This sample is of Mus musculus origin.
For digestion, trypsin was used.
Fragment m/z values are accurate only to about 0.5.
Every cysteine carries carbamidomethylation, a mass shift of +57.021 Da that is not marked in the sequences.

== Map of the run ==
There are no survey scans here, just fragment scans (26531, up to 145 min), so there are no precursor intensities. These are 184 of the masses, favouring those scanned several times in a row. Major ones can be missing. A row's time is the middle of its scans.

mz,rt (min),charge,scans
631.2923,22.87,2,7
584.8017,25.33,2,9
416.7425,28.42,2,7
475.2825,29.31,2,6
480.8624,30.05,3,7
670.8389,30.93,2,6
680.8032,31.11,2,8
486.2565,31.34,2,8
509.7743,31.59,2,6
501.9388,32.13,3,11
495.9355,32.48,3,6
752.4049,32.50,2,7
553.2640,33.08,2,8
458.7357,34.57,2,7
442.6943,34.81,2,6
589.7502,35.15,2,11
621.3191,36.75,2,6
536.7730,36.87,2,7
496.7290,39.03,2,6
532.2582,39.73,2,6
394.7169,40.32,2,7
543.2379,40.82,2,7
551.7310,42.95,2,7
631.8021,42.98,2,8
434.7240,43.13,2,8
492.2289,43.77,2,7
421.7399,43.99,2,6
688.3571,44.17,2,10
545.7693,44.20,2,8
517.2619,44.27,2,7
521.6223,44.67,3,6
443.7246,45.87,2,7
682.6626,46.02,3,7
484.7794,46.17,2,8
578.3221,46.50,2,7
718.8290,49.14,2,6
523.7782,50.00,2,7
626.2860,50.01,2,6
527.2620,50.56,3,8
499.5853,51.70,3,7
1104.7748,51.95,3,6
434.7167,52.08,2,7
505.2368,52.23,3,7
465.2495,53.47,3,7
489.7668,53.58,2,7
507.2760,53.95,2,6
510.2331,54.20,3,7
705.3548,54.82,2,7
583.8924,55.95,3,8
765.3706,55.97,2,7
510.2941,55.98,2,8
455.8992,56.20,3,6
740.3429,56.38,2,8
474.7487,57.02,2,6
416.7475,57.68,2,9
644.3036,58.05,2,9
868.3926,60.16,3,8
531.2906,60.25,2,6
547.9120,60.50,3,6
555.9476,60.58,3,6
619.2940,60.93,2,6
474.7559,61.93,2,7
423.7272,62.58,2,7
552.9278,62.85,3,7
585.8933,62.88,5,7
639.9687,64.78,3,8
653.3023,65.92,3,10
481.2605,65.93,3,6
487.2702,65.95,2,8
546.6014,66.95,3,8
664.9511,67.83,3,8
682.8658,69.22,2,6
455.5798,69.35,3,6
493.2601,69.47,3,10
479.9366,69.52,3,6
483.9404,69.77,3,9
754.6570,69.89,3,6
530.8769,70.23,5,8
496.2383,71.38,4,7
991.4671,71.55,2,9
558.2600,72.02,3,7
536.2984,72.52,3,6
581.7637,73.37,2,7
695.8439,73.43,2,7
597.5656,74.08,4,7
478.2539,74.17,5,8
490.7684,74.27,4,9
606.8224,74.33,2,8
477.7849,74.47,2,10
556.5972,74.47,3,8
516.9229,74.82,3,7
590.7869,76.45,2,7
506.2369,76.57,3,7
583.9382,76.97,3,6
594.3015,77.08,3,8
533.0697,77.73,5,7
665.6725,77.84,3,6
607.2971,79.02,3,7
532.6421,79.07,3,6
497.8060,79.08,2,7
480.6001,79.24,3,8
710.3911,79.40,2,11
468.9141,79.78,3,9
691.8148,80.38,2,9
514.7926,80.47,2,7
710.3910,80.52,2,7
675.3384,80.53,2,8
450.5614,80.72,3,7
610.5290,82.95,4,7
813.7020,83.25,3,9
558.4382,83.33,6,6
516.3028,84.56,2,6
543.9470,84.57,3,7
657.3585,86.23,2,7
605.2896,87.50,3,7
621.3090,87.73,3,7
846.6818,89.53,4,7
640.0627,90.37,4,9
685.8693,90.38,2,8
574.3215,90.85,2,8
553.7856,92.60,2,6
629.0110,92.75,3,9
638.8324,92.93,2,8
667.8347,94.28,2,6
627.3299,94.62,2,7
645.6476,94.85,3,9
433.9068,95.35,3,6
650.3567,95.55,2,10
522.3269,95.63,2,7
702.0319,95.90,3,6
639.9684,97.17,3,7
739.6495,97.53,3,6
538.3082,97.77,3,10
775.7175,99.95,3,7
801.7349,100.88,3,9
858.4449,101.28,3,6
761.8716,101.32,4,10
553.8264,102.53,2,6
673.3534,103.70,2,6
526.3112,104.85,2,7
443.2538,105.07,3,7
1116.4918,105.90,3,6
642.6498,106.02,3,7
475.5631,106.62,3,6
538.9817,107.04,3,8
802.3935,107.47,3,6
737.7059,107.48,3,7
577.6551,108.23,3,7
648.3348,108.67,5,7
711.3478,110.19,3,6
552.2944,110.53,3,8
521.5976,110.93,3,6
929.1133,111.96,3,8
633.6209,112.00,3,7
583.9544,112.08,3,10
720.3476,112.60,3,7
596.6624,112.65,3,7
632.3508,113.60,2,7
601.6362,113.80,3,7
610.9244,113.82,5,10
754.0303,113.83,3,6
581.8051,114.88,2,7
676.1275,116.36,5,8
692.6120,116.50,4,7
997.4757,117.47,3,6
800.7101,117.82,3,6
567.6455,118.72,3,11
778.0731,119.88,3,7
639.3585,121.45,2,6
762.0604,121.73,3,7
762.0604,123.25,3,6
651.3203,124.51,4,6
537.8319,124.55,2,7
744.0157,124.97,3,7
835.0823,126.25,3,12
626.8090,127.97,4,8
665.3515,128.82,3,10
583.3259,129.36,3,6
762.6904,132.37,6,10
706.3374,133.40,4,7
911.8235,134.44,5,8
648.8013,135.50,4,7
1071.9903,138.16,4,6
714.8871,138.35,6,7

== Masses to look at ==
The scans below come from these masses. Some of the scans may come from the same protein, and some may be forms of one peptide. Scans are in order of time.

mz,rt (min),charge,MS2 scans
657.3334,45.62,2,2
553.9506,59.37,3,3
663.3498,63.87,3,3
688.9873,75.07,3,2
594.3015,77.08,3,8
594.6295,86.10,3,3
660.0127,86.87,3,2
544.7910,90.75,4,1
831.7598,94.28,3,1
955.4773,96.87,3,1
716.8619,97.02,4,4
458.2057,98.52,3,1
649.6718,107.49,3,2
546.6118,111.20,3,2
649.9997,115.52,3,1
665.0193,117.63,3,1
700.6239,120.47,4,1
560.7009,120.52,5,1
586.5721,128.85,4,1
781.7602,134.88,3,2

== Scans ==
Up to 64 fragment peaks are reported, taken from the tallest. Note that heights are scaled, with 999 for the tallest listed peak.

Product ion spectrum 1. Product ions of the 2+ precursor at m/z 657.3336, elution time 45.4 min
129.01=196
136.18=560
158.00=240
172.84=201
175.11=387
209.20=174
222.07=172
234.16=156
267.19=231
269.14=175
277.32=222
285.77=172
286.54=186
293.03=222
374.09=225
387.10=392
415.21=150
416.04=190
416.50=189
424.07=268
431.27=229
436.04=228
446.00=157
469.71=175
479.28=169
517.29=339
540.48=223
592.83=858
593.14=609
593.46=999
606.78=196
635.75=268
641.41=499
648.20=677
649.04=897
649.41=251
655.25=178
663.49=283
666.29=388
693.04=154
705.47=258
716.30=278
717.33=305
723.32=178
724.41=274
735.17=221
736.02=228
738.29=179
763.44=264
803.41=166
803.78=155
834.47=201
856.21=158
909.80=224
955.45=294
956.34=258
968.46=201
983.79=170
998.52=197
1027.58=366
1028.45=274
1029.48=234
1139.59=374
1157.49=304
Interpreted peaks: 175.11 y1 +R | 517.29 y5 | 592.83 y10^2 | 955.45 b8 | 1139.59 b10 +AL | 269.14 b2-NH3 | 431.27 b3-H2O | 648.20 parent-H2O^2 | 136.18 imm. Y
Proposed sequence: ERYQGYTGALR (prob. 99%)
Source protein: Lactotransferrin (Ltf, P08071)

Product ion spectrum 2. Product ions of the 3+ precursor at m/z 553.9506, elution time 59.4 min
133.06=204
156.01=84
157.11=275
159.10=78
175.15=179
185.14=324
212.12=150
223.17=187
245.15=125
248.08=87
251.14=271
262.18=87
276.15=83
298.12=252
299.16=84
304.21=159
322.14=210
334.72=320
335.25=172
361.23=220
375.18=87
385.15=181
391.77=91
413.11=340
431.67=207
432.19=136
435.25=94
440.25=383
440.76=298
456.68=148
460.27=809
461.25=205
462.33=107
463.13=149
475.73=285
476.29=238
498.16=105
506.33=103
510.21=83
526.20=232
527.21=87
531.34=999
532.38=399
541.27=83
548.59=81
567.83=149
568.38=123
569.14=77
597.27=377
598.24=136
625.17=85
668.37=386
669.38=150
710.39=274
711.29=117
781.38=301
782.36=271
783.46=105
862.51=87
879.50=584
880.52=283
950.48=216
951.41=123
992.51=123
Interpreted peaks: 175.15 y1 +R | 262.18 y2 +S | 361.23 y3 +V | 460.27 y4 +V | 531.34 y5 +A | 668.37 y6 +H | 334.72 y6^2 | 879.50 y8 +PN | 950.48 y9 +A | 475.73 y9^2 | 567.83 y11^2 +AI | 276.15 b2 +N[Deamidated]C | 413.11 b3 +H | 526.20 b4 +L | 597.27 b5 +A | 710.39 b6 +I | 781.38 b7 +A | 992.51 b9 +PN | 157.11 y1-H2O | 245.15 y2-NH3 | 248.08 a2 | 385.15 a3 | 461.25 y4+i | 527.21 b4+i | 598.24 b5+i | 669.38 y6+i | 711.29 b6+i | 880.52 y8+i | 951.41 y9+i
Proposed sequence: N[Deamidated]CHLAIAPNHAVVSR (prob. 99%)
Source protein: Lactotransferrin (Ltf, P08071)

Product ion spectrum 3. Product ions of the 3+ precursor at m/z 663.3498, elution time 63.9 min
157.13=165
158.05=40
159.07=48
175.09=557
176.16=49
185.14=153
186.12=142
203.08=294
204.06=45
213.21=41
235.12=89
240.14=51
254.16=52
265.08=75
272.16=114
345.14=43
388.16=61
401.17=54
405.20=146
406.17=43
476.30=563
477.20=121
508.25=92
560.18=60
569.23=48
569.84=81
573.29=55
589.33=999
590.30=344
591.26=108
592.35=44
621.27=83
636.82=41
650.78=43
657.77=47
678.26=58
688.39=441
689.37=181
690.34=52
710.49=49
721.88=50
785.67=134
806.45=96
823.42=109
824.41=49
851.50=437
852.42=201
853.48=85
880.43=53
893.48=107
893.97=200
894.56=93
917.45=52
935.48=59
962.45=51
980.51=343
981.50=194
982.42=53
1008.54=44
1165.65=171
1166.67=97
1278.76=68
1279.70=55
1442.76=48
Interpreted peaks: 175.09 y1 +R | 405.20 y3 +TE | 476.30 y4 +A | 589.33 y5 +I | 688.39 y6 +V | 851.50 y7 +Y | 980.51 y8 +E | 1165.65 y10 +GK | 1278.76 y11 +L | 721.88 y12^2 +Y | 785.67 y13^2 +K | 893.97 y15^2 +SE | 203.08 b2 +TT | 823.42 b7 | 880.43 b8 +G | 1008.54 b9 +K | 569.23 b10^2 +E | 650.78 b11^2 +Y | 157.13 y1-H2O | 388.16 y3-NH3 | 962.45 y8-H2O | 185.14 b2-H2O | 272.16 b3-H2O | 401.17 b4-H2O | 806.45 b7-NH3 | 406.17 y3+i | 477.20 y4+i | 590.30 y5+i | 689.37 y6+i | 824.41 b7+i | 852.42 y7+i | 981.50 y8+i | 1166.67 y10+i | 1279.70 y11+i
Proposed sequence: TTSEKYLGKEYVIATER (prob. 99%)
Source protein: Lactotransferrin (Ltf, P08071)

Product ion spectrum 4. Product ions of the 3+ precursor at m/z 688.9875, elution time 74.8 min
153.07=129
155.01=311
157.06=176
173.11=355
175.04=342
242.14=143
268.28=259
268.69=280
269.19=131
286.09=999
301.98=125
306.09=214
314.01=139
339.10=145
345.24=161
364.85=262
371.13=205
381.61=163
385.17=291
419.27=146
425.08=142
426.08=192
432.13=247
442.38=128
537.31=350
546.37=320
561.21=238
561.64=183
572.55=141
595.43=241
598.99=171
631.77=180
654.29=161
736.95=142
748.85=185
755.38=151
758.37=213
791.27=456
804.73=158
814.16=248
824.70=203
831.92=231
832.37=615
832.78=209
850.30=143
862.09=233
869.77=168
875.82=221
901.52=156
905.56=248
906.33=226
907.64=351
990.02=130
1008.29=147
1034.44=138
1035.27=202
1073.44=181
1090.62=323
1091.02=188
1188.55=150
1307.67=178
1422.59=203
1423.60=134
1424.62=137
Interpreted peaks: 175.04 y1 +R | 432.13 y3 +WA | 561.21 y4 +E | 791.27 y6 +TE | 906.33 y7 +N[Deamidated] | 1034.44 y8 +K | 546.37 y9^2 +G | 1307.67 y11 +TD | 654.29 y11^2 | 832.37 y14^2 +LQN | 758.37 b7 | 157.06 y1-H2O | 1073.44 y9-H2O | 537.31 y9-H2O^2 | 286.09 b3-H2O | 385.17 b4-H2O | 901.52 b16-H2O^2
Proposed sequence: DSTVLQNTDGKN[Deamidated]TEEWAR (prob. 95%)
Source protein: Lactotransferrin (Ltf, P08071)

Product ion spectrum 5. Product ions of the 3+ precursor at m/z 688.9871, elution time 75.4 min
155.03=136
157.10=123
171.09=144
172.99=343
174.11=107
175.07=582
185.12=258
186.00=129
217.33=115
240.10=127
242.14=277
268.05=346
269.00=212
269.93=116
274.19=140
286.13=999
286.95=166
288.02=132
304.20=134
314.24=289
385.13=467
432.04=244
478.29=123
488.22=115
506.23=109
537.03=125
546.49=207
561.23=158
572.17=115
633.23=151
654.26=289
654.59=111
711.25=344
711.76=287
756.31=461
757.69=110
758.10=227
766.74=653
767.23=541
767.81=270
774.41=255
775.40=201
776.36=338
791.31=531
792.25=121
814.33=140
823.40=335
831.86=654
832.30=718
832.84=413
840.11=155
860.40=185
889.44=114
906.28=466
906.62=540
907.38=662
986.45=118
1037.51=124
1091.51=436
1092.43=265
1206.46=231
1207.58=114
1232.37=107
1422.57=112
Same precursor as scan 4. The peaks in common include scan 4's y1, y4, y6, y7, y9^2, y11^2 and y14^2.
Interpreted peaks: 175.07 y1 +R | 561.23 y4 +EWA | 791.31 y6 +TE | 906.28 y7 +N[Deamidated] | 1091.51 y9 +GK | 546.49 y9^2 | 1206.46 y10 +D | 654.26 y11^2 +T | 711.25 y12^2 +N | 832.30 y14^2 +LQ | 304.20 b3 +DST | 157.10 y1-H2O | 286.13 b3-H2O | 385.13 b4-H2O | 488.22 a5 or b9^2 | 792.25 y6+i | 1092.43 y9+i | 1207.58 y10+i
Proposed sequence: DSTVLQNTDGKN[Deamidated]TEEWAR (prob. 98%)
Source protein: Lactotransferrin (Ltf, P08071)

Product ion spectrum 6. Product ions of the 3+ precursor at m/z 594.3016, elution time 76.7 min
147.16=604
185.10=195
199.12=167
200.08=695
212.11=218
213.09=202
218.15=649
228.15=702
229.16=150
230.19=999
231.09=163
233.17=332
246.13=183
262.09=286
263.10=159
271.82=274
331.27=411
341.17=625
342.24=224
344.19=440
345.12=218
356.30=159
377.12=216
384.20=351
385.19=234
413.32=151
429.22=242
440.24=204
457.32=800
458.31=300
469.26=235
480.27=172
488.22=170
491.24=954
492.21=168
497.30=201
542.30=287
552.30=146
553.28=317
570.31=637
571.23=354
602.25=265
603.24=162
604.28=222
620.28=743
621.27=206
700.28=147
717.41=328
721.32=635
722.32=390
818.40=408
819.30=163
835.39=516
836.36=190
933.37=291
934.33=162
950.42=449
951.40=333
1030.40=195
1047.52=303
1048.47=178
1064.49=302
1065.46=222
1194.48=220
Interpreted peaks: 147.16 y1 +K | 218.15 y2 +A | 331.27 y3 +L | 491.24 y4 +C | 246.13 y4^2 | 620.28 y5 +E | 721.32 y6 +T | 835.39 y7 +N | 950.42 y8 +D | 1064.49 y9 +N | 230.19 b2 +TK | 344.19 b3 +N | 457.32 b4 +L | 570.31 b5 +L | 717.41 b6 +F | 200.08 y2-H2O | 602.25 y5-H2O | 933.37 y8-NH3 | 1194.48 y10-NH3 | 212.11 b2-H2O | 440.24 b4-NH3 | 552.30 b5-H2O | 458.31 b4+i | 492.21 y4+i | 621.27 y5+i | 722.32 y6+i | 836.36 y7+i | 934.33 y8-NH3+i | 951.40 y8+i | 1065.46 y9+i
Proposed sequence: TKNLLFNDNTECLAK (prob. 99%)
Source protein: Lactotransferrin (Ltf, P08071)

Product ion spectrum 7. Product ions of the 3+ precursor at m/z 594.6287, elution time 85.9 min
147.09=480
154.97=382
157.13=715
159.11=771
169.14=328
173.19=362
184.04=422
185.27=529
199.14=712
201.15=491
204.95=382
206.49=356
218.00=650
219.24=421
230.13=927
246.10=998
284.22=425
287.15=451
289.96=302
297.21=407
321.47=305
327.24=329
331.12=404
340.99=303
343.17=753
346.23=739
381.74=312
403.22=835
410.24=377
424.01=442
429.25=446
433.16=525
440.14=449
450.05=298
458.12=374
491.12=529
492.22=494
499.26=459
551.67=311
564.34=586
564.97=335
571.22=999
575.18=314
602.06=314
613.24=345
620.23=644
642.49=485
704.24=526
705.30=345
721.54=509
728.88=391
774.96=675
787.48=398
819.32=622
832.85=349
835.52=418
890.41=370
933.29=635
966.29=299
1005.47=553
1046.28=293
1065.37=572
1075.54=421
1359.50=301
Against scan 6, this peptide measures about 0.98 Da heavier. Shared peaks include that scan's b2, y1, y2, y3, y4 and y5.
Interpreted peaks: 147.09 y1 +K | 218.00 y2 +A | 331.12 y3 +L | 491.12 y4 +C | 620.23 y5 +E | 230.13 b2 +TK | 173.19 b3^2 +N[Deamidated] | 458.12 b4 +L | 571.22 b5 +L | 1046.28 y9-H2O
Proposed sequence: TKN[Deamidated]LLFNDNTECLAK (prob. 95%)
Source protein: Lactotransferrin (Ltf, P08071)

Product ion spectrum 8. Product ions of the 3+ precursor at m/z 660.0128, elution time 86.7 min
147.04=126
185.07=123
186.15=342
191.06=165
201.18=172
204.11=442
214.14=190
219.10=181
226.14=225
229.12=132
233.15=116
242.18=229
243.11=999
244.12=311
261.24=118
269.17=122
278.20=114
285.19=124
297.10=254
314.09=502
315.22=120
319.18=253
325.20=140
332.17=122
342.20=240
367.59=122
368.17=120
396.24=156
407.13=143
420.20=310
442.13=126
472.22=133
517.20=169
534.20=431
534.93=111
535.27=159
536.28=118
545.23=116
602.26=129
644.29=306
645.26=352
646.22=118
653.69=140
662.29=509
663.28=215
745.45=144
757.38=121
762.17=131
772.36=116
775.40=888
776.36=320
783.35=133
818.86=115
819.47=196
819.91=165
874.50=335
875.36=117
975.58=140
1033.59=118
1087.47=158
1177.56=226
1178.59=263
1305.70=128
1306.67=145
Interpreted peaks: 147.04 y1 +K | 204.11 y2 +G | 319.18 y3 +D | 420.20 y4 +T | 534.20 y5 +N | 662.29 y6 +Q | 775.40 y7 +L | 874.50 y8 +V | 975.58 y9 +T | 1177.56 y11 +DS | 1305.70 y12 +K | 818.86 y15^2 +AFL | 243.11 b3 +AGN | 342.20 b4 +V | 602.26 b12^2 | 186.15 y2-H2O | 517.20 y5-NH3 | 645.26 y6-NH3 | 757.38 y7-H2O | 226.14 b3-NH3 | 325.20 b4-NH3 | 644.29 y6-H2O or y12-H2O^2 | 783.35 y14^2 or b8-H2O | 646.22 y6-NH3+i | 663.28 y6+i | 776.36 y7+i | 875.36 y8+i
Proposed sequence: AGNVAFLKDSTVLQNTDGK (prob. 99%)
Source protein: Lactotransferrin (Ltf, P08071)

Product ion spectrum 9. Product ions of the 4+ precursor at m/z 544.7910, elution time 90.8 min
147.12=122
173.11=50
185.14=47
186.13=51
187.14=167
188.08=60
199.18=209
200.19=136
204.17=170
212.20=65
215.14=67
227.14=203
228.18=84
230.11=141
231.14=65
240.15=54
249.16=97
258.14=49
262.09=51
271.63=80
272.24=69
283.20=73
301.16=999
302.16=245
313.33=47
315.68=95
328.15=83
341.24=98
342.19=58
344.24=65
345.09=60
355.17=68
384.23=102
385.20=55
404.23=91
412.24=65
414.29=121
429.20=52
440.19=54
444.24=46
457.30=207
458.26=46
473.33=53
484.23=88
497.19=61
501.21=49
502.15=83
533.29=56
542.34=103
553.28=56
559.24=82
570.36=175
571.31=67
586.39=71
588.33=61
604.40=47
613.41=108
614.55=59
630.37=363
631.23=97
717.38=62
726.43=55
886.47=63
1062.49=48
Against scan 6, the neutral mass is about 395.25 Da heavier. Recurring here: scan 6's b2, b3, b4, b5 and y1. Shifted by that mass: scan 6's y2 to 613.41 (y6 here), y3 to 726.43 (y7 here), y4 to 886.47 (y8 here).
Interpreted peaks: 147.12 y1 +K | 204.17 y2 +G | 301.16 y3 +P | 414.29 y4 +I | 542.34 y5 +K | 613.41 y6 +A | 726.43 y7 +L | 886.47 y8 +C | 559.24 y10^2 +TE | 230.11 b2 +TK | 344.24 b3 +N | 457.30 b4 +L | 570.36 b5 +L | 186.13 y2-H2O | 187.14 y2-NH3 | 283.20 y3-H2O | 212.20 b2-H2O | 458.26 b4+i | 571.31 b5+i
Proposed sequence: TKNLLFNDNTECLAKIPGK (prob. 99%)
Source protein: Lactotransferrin (Ltf, P08071)

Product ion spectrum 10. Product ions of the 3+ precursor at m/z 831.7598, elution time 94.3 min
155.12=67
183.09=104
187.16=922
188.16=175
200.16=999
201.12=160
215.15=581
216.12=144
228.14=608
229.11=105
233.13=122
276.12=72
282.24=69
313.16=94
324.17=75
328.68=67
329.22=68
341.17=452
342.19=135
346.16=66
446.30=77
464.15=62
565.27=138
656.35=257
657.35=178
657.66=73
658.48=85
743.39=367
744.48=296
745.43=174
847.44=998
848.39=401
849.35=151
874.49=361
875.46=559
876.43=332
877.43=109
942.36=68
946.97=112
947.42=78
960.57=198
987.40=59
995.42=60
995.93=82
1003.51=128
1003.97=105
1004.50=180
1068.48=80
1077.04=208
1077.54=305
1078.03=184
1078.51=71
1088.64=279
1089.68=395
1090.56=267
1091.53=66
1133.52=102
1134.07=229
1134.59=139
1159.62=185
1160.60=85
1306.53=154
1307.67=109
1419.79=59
Interpreted peaks: 276.12 y2 +EK | 464.15 y4 +TS | 565.27 y5 +T | 847.44 y8 +PGK | 960.57 y9 +I | 1088.64 y10 +K | 1159.62 y11 +A | 946.97 y17^2 | 1003.51 y18^2 +N | 1077.04 y19^2 +F | 1134.07 y20^2 +L | 228.14 b2 +NL | 341.17 b3 +L | 346.16 y3-NH3 | 446.30 y4-H2O | 324.17 b3-NH3 | 200.16 a2 | 313.16 a3 | 848.39 y8+i | 1160.60 y11+i
Proposed sequence: NLLFNDNTECLAKIPGKTTSEK (prob. 99%)
Source protein: Lactotransferrin (Ltf, P08071)

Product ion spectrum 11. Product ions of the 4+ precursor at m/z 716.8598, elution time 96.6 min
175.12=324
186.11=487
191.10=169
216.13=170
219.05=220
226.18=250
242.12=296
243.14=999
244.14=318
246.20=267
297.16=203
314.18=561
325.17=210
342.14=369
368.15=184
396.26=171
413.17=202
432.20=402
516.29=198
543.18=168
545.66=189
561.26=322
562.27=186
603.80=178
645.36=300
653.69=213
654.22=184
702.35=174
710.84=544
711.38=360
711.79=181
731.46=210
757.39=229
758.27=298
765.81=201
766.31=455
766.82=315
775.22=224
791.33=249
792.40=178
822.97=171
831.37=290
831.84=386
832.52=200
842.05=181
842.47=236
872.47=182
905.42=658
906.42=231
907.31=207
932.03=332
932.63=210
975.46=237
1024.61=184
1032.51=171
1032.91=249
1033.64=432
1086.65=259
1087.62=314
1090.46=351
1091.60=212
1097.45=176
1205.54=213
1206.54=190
Relative to scan 8, this peptide measures about 886.39 Da heavier. Shared peaks include scan 8's b3 and b4. Moved by the same mass: scan 8's y1 to 1033.64 (y8 here), y2 to 1090.46 (y9 here), y3 to 1205.54 (y10 here).
Interpreted peaks: 175.12 y1 +R | 246.20 y2 +A | 432.20 y3 +W | 561.26 y4 +E | 791.33 y6 +TE | 905.42 y7 +N | 1033.64 y8 +K | 1090.46 y9 +G | 1205.54 y10 +D | 710.84 y12^2 +NT | 775.22 y13^2 +Q | 831.84 y14^2 +L | 1032.91 y18^2 | 731.46 y19^3 +K | 842.05 y22^3 +AFL | 243.14 b3 +AGN | 342.14 b4 +V | 413.17 b5 +A | 765.81 y13-H2O^2 | 226.18 b3-NH3 | 325.17 b4-NH3 | 1086.65 b11-H2O | 396.26 y6^2 or b5-NH3 | 543.18 b6-NH3 or y4-H2O | 975.46 y17^2 or a10 | 906.42 y7+i | 1091.60 y9+i | 1206.54 y10+i
Proposed sequence: AGNVAFLKDSTVLQNTDGKNTEEWAR (prob. 99%)
Source protein: Lactotransferrin (Ltf, P08071)

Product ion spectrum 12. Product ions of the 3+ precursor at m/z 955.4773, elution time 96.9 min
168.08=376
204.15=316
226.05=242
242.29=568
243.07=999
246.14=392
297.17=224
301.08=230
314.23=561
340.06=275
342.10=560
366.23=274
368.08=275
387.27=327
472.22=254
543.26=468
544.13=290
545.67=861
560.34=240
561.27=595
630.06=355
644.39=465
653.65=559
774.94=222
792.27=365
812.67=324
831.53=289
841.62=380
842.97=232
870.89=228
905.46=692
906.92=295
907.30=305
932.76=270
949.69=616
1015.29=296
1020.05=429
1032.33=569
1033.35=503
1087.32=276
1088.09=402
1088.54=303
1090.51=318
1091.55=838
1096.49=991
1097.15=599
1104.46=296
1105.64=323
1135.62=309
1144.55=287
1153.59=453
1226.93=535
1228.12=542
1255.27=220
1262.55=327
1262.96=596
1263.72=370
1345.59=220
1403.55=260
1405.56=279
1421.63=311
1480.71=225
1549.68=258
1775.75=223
The same neutral mass as scan 11, at another charge and at about the same time. The peaks in common include that scan's b3, b4, y2, y4, y7, y9, y13^2 and y14^2.
Interpreted peaks: 246.14 y2 +AR | 561.27 y4 +EW | 905.46 y7 +NTE | 1090.51 y9 +GK | 774.94 y13^2 | 831.53 y14^2 +L | 1032.33 y18^2 | 1096.49 y19^2 +K | 1226.93 y21^2 +FL | 1262.55 y22^2 +A | 243.07 b3 +AGN | 342.10 b4 +V | 560.34 b6 +AF | 1104.46 b11 | 1088.09 b21^2 | 1345.59 b25^2 | 1403.55 y12-NH3 | 226.05 b3-NH3 | 543.26 b6-NH3 or y4-H2O | 949.69 parent-H2O^3
Proposed sequence: AGNVAFLKDSTVLQNTDGKNTEEWAR (prob. 99%)
Source protein: Lactotransferrin (Ltf, P08071)

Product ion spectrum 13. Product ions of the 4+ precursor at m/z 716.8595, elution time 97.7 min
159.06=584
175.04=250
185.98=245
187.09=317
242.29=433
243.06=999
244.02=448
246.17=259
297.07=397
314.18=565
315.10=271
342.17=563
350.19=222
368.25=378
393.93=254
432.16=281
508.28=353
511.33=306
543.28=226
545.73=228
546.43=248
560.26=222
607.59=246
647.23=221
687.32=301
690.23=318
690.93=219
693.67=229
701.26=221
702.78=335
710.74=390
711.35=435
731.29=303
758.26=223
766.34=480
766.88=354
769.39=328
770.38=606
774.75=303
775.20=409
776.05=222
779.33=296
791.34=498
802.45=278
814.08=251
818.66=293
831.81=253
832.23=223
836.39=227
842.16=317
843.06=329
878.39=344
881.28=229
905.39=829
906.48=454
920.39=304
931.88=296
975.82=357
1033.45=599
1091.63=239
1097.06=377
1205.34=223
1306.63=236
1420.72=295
Same neutral mass as scan 12, in a different charge state. Recurring here: that scan's b3, b4, b6, y2, y7, y13^2 and y14^2.
Interpreted peaks: 175.04 y1 +R | 246.17 y2 +A | 432.16 y3 +W | 690.23 y5 +EE | 791.34 y6 +T | 905.39 y7 +N | 1033.45 y8 +K | 545.73 y9^2 +G | 1306.63 y11 +TD | 1420.72 y12 +N | 775.20 y13^2 +Q | 831.81 y14^2 +L | 881.28 y15^2 +V | 731.29 y19^3 | 243.06 b3 +AGN | 342.17 b4 +V | 560.26 b6 +AF | 543.28 y4-H2O or b6-NH3 | 931.88 y25^3 or y16^2 | 159.06 imm. W | 906.48 y7+i
Proposed sequence: AGNVAFLKDSTVLQNTDGKNTEEWAR (prob. 99%)
Source protein: Lactotransferrin (Ltf, P08071)

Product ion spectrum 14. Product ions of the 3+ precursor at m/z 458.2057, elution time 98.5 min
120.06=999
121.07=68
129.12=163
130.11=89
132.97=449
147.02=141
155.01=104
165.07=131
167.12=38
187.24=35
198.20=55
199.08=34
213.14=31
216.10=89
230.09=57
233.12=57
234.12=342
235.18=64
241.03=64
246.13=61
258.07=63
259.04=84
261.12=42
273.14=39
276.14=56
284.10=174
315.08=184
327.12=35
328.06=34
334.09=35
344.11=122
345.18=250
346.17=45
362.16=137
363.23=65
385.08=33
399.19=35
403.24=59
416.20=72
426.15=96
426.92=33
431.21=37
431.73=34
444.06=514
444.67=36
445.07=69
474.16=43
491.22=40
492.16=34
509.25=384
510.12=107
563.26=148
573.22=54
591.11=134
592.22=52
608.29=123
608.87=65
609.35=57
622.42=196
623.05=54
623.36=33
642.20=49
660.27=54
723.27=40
Interpreted peaks: 147.02 y1 +K | 234.12 y2 +S | 362.16 y3 +Q | 509.25 y4 +F | 622.42 y5 +L | 258.07 b2 +CP | 315.08 b3 +G | 444.06 b4 +E | 591.11 b5 +F | 129.12 y1-H2O | 216.10 y2-H2O | 344.11 y3-H2O | 345.18 y3-NH3 | 491.22 y4-H2O | 426.15 b4-H2O | 573.22 b5-H2O | 132.97 a1 | 230.09 a2 | 120.06 imm. F | 510.12 y4+i | 592.22 b5+i
Proposed sequence: CPGEFCLFQSK (prob. 99%)
Source protein: Lactotransferrin (Ltf, P08071)

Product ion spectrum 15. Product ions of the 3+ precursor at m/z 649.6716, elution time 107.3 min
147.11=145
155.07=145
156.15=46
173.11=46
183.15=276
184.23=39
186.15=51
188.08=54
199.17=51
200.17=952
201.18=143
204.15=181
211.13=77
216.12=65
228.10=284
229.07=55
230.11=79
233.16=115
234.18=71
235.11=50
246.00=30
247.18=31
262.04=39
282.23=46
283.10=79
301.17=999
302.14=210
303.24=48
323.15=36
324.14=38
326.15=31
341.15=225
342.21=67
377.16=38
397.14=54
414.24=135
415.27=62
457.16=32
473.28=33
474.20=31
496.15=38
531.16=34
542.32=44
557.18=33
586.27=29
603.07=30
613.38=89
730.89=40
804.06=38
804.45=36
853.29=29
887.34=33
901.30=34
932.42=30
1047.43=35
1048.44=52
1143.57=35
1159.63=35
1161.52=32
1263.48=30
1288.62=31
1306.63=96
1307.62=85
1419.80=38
Compared with scan 9, the neutral mass is about 229.14 Da lighter. Recurring here: that scan's y1, y2, y3, y4, y5 and y6. Shifted by that mass: scan 9's b4 to 228.10 (b2 here), b5 to 341.15 (b3 here).
Interpreted peaks: 147.11 y1 +K | 204.15 y2 +G | 301.17 y3 +P | 414.24 y4 +I | 542.32 y5 +K | 613.38 y6 +A | 804.06 y14^2 | 228.10 b2 +NL | 341.15 b3 +L | 932.42 b8 | 186.15 y2-H2O | 211.13 b2-NH3 | 323.15 b3-H2O | 324.14 b3-NH3 | 200.17 a2 | 1306.63 a11
Proposed sequence: NLLFNDNTECLAKIPGK (prob. 99%)
Source protein: Lactotransferrin (Ltf, P08071)

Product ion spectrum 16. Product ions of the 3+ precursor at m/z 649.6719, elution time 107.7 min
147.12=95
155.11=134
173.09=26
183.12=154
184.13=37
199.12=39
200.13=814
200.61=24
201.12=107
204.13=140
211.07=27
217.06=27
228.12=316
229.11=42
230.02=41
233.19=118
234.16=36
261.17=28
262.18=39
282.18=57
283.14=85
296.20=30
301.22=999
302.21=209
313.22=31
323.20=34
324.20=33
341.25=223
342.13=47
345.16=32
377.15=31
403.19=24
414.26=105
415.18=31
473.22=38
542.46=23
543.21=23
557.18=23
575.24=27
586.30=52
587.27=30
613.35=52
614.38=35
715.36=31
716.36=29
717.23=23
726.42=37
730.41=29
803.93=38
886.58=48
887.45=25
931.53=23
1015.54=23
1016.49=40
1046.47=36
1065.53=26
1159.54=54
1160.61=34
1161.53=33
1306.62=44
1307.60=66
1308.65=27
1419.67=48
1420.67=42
The same precursor as scan 15 and at about the same time. Shared peaks include scan 15's b3, y1, y2, y3, y4, y5, y6 and y14^2.
Interpreted peaks: 147.12 y1 +K | 204.13 y2 +G | 301.22 y3 +P | 414.26 y4 +I | 542.46 y5 +K | 613.35 y6 +A | 726.42 y7 +L | 886.58 y8 +C | 1015.54 y9 +E | 730.41 y13^2 | 803.93 y14^2 +F | 228.12 b2 +NL | 341.25 b3 +L | 283.14 y3-H2O | 211.07 b2-NH3 | 323.20 b3-H2O | 200.13 a2 | 313.22 a3 | 415.18 y4+i | 887.45 y8+i
Proposed sequence: NLLFNDNTECLAKIPGK (prob. 99%)
Source protein: Lactotransferrin (Ltf, P08071)

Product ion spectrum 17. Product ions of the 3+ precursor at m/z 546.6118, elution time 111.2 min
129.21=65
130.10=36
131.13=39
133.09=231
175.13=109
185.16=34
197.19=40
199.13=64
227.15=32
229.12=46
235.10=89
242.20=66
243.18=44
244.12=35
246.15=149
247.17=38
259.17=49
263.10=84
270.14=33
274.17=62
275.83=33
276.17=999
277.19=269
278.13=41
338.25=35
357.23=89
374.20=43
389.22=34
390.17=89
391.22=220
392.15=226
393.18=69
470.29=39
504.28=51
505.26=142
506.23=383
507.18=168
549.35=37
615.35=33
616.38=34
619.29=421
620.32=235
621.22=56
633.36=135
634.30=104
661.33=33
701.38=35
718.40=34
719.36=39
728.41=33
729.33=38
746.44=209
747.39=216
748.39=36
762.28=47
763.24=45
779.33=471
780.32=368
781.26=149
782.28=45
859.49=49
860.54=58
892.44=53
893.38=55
Interpreted peaks: 175.13 y1 +R | 276.17 y2 +T | 391.22 y3 +D | 506.23 y4 +D | 619.29 y5 +L | 779.33 y6 +C | 390.17 y6^2 | 892.44 y7 +L | 242.20 b2 +LK | 357.23 b3 +D | 504.28 b4 +F | 633.36 b5 +E | 746.44 b6 +L | 859.49 b7 +L | 259.17 y2-NH3 | 728.41 b6-H2O | 507.18 y4+i
Proposed sequence: LKDFELLCLDDTR (prob. 99%)
Source protein: Lactotransferrin (Ltf, P08071)

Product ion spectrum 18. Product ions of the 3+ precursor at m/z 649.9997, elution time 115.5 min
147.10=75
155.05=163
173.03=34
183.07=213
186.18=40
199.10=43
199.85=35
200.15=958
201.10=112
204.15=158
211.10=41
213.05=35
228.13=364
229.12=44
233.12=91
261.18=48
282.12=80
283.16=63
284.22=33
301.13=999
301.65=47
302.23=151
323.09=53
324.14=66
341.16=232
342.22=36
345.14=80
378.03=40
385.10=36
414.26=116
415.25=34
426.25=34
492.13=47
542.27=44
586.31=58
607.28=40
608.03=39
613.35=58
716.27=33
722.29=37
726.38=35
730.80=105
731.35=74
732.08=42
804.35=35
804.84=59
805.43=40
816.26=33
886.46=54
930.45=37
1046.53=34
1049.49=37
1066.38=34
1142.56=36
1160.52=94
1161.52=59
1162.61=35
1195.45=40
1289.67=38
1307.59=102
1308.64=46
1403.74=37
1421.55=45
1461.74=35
Against scan 16, this peptide measures about 0.98 Da heavier. Shared peaks include that scan's y2, y3, y4, y5, y6, y7, y8 and y13^2.
Interpreted peaks: 147.10 y1 +K | 204.15 y2 +G | 301.13 y3 +P | 414.26 y4 +I | 542.27 y5 +K | 613.35 y6 +A | 726.38 y7 +L | 886.46 y8 +C | 730.80 y13^2 | 228.13 b2 +NL | 341.16 b3 +L | 186.18 y2-H2O | 211.10 b2-NH3 | 323.09 b3-H2O | 324.14 b3-NH3 | 586.31 b5-NH3 | 200.15 a2 | 1307.59 a11 | 415.25 y4+i
Proposed sequence: NLLFN[Deamidated]DNTECLAKIPGK (prob. 70%) / NLLFNDN[Deamidated]TECLAKIPGK (prob. 25%)
Positional isomers that this scan does not fully resolve.
Source protein: Lactotransferrin (Ltf, P08071)

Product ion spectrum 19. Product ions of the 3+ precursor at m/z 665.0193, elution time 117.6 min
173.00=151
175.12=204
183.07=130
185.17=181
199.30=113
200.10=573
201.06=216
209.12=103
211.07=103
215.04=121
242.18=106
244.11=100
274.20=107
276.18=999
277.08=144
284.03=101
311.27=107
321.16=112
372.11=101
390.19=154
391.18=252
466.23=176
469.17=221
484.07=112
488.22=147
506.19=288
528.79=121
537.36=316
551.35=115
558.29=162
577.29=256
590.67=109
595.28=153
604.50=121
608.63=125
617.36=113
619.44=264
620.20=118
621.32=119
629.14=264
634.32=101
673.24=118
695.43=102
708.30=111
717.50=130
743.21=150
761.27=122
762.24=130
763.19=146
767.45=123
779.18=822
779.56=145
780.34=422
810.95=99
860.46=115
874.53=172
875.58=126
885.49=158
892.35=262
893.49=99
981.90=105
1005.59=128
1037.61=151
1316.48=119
Against scan 17, the neutral mass is about 355.22 Da heavier. Recurring here: that scan's y1, y2, y3, y4, y6, y6^2 and y7.
Interpreted peaks: 175.12 y1 +R | 276.18 y2 +T | 391.18 y3 +D | 506.19 y4 +D | 779.18 y6 +CL | 390.19 y6^2 | 892.35 y7 +L | 1005.59 y8 +L | 763.19 y12^2 | 551.35 b9^2 | 488.22 y4-H2O | 761.27 y6-H2O | 211.07 b2-NH3 | 695.43 b6-NH3 | 200.10 a2 | 893.49 y7+i
Proposed sequence: NLKLKDFELLCLDDTR (prob. 99%)
Source protein: Lactotransferrin (Ltf, P08071)

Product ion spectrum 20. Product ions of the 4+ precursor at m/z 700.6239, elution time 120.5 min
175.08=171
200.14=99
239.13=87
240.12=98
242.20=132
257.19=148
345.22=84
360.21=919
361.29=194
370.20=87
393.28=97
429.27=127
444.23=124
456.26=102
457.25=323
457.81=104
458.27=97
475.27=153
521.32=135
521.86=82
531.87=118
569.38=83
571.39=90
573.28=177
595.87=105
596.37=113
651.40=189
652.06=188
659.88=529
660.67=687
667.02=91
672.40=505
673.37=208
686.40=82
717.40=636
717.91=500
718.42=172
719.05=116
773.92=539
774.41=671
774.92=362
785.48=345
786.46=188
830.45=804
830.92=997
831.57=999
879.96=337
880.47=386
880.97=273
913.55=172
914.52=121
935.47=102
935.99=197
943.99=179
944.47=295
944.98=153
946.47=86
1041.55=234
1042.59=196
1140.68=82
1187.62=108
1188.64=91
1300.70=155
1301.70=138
Interpreted peaks: 175.08 y1 +R | 360.21 y3 +GQ | 475.27 y4 +N[Deamidated] | 531.87 y9^2 | 595.87 y10^2 +Q | 659.88 y11^2 +Q | 717.40 y12^2 +D | 773.92 y13^2 +L | 830.92 y14^2 +L | 880.47 y15^2 +V | 944.47 y16^2 +Q | 345.22 b3 +TDK | 444.23 b4 +V | 573.28 b5 +E | 672.40 b6 +V | 785.48 b7 +L | 393.28 b7^2 | 913.55 b8 +Q | 1041.55 b9 +Q | 521.32 b9^2 | 1140.68 b10 +V | 946.47 y8-NH3 | 1300.70 y11-H2O | 457.25 y4-H2O or b8^2 | 361.29 y3+i | 673.37 b6+i | 786.46 b7+i | 914.52 b8+i | 1042.59 b9+i | 1301.70 y11-H2O+i
Proposed sequence: TDKVEVLQQVLLDQQVQFGRN[Deamidated]GQR (prob. 95%)
Source protein: Lactotransferrin (Ltf, P08071)

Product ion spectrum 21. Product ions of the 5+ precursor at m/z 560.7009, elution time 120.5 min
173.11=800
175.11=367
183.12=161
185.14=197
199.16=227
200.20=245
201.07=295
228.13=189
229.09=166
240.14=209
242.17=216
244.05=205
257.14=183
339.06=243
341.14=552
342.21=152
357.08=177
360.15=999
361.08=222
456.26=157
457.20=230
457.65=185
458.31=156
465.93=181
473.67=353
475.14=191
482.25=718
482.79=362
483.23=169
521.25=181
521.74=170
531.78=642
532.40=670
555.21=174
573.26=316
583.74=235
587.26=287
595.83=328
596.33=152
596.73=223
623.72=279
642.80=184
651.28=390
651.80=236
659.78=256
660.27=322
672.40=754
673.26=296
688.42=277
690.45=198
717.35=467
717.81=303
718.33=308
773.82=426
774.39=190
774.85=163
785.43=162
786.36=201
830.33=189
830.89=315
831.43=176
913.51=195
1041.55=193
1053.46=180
Same neutral mass as scan 20, at another charge and at about the same time. Recurring here: that scan's y1, y3, y4, y9^2, y10^2, y12^2, y13^2 and y14^2.
Interpreted peaks: 175.11 y1 +R | 360.15 y3 +GQ | 475.14 y4 +N[Deamidated] | 688.42 y6 +GR | 482.25 y8^2 +QF | 531.78 y9^2 +V | 595.83 y10^2 +Q | 717.35 y12^2 +DQ | 773.82 y13^2 +L | 830.89 y14^2 +L | 786.36 y20^3 | 173.11 b3^2 +TDK | 573.26 b5 +VE | 672.40 b6 +V | 785.43 b7 +L | 913.51 b8 +Q | 1041.55 b9 +Q | 521.25 b9^2 | 199.16 b2-H2O | 457.20 y4-H2O or b8^2 | 361.08 y3+i | 673.26 b6+i
Proposed sequence: TDKVEVLQQVLLDQQVQFGRN[Deamidated]GQR (prob. 95%)
Source protein: Lactotransferrin (Ltf, P08071)

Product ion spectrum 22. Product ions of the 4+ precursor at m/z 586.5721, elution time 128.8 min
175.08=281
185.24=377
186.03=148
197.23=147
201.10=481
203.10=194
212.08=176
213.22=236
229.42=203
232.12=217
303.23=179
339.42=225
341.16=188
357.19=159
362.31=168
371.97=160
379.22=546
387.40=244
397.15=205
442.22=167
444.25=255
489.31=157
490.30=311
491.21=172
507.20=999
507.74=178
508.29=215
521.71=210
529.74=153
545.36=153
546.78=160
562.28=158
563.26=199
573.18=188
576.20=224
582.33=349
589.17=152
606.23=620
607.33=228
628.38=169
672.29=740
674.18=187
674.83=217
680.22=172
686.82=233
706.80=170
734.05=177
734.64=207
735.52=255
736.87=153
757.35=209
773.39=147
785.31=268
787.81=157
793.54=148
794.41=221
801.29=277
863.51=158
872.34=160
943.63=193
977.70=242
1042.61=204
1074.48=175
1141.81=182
Compared with scan 20, the neutral mass is about 456.21 Da lighter. Recurring here: scan 20's b4, b5, b6, b7 and y1.
Interpreted peaks: 175.08 y1 +R | 232.12 y2 +G | 379.22 y3 +F | 507.20 y4 +Q | 606.23 y5 +V | 444.25 b4 | 573.18 b5 +E | 672.29 b6 +V | 785.31 b7 +L | 674.83 b12-H2O^2 | 489.31 y8^2 or y4-H2O | 582.33 parent-H2O^4 | 607.33 y5+i
Proposed sequence: TDKVEVLQQVLLDQQVQFGR (prob. 99%)
Source protein: Lactotransferrin (Ltf, P08071)

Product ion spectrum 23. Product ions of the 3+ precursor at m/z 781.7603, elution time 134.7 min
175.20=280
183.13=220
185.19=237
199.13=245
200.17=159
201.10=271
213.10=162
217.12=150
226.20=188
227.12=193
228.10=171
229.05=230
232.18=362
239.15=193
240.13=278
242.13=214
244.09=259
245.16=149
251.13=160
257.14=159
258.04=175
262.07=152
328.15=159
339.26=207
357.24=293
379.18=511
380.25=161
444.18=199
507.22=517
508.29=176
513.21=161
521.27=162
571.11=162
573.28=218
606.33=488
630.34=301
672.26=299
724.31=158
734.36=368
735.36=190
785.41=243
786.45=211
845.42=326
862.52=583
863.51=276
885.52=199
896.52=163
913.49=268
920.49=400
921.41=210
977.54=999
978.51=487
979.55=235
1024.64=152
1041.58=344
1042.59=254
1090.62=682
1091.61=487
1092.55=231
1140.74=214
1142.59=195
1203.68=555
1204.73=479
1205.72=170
The same neutral mass as scan 22, at another charge, but 6 min later. The peaks in common include scan 22's b5, b6, b7, y1, y2, y3, y4 and y5.
Interpreted peaks: 175.20 y1 +R | 232.18 y2 +G | 379.18 y3 +F | 507.22 y4 +Q | 606.33 y5 +V | 734.36 y6 +Q | 862.52 y7 +Q | 977.54 y8 +D | 1090.62 y9 +L | 1203.68 y10 +L | 217.12 b2 +TD | 444.18 b4 +KV | 573.28 b5 +E | 672.26 b6 +V | 785.41 b7 +L | 913.49 b8 +Q | 1041.58 b9 +Q | 521.27 b9^2 | 1140.74 b10 +V | 571.11 b10^2 | 845.42 y7-NH3 | 199.13 b2-H2O | 328.15 b3-NH3 | 896.52 b8-NH3 | 885.52 a8 | 380.25 y3+i | 508.29 y4+i | 735.36 y6+i | 863.51 y7+i | 978.51 y8+i | 1042.59 b9+i | 1091.61 y9+i | 1204.73 y10+i
Proposed sequence: TDKVEVLQQVLLDQQVQFGR (prob. 99%)
Source protein: Lactotransferrin (Ltf, P08071)

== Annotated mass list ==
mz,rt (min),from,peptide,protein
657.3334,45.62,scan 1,ERYQGYTGALR,Ltf
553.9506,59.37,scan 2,N[Deamidated]CHLAIAPNHAVVSR,Ltf
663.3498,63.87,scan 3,TTSEKYLGKEYVIATER,Ltf
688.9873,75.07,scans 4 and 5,DSTVLQNTDGKN[Deamidated]TEEWAR,Ltf
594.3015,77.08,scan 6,TKNLLFNDNTECLAK,Ltf
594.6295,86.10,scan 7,TKN[Deamidated]LLFNDNTECLAK,Ltf
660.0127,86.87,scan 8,AGNVAFLKDSTVLQNTDGK,Ltf
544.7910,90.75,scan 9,TKNLLFNDNTECLAKIPGK,Ltf
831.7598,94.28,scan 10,NLLFNDNTECLAKIPGKTTSEK,Ltf
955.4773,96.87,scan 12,AGNVAFLKDSTVLQNTDGKNTEEWAR,Ltf
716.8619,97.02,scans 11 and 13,AGNVAFLKDSTVLQNTDGKNTEEWAR,Ltf
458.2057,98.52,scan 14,CPGEFCLFQSK,Ltf
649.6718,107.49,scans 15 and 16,NLLFNDNTECLAKIPGK,Ltf
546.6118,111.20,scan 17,LKDFELLCLDDTR,Ltf
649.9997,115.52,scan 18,NLLFN[Deamidated]DNTECLAKIPGK (site uncertain),Ltf
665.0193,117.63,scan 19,NLKLKDFELLCLDDTR,Ltf
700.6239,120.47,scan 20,TDKVEVLQQVLLDQQVQFGRN[Deamidated]GQR,Ltf
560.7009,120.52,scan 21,TDKVEVLQQVLLDQQVQFGRN[Deamidated]GQR,Ltf
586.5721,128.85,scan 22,TDKVEVLQQVLLDQQVQFGR,Ltf
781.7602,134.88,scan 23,TDKVEVLQQVLLDQQVQFGR,Ltf

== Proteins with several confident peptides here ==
- Scans 1, 2, 3, 4, 5, 6, 7, 8, 9, 10, 11, 12, 13, 14, 15, 16, 17, 18, 19, 20, 21, 22 and 23: 15 peptides of Lactotransferrin (Ltf, P08071). These scans cover residues 539-549, 555-596 and 604-689 of its 707 residues.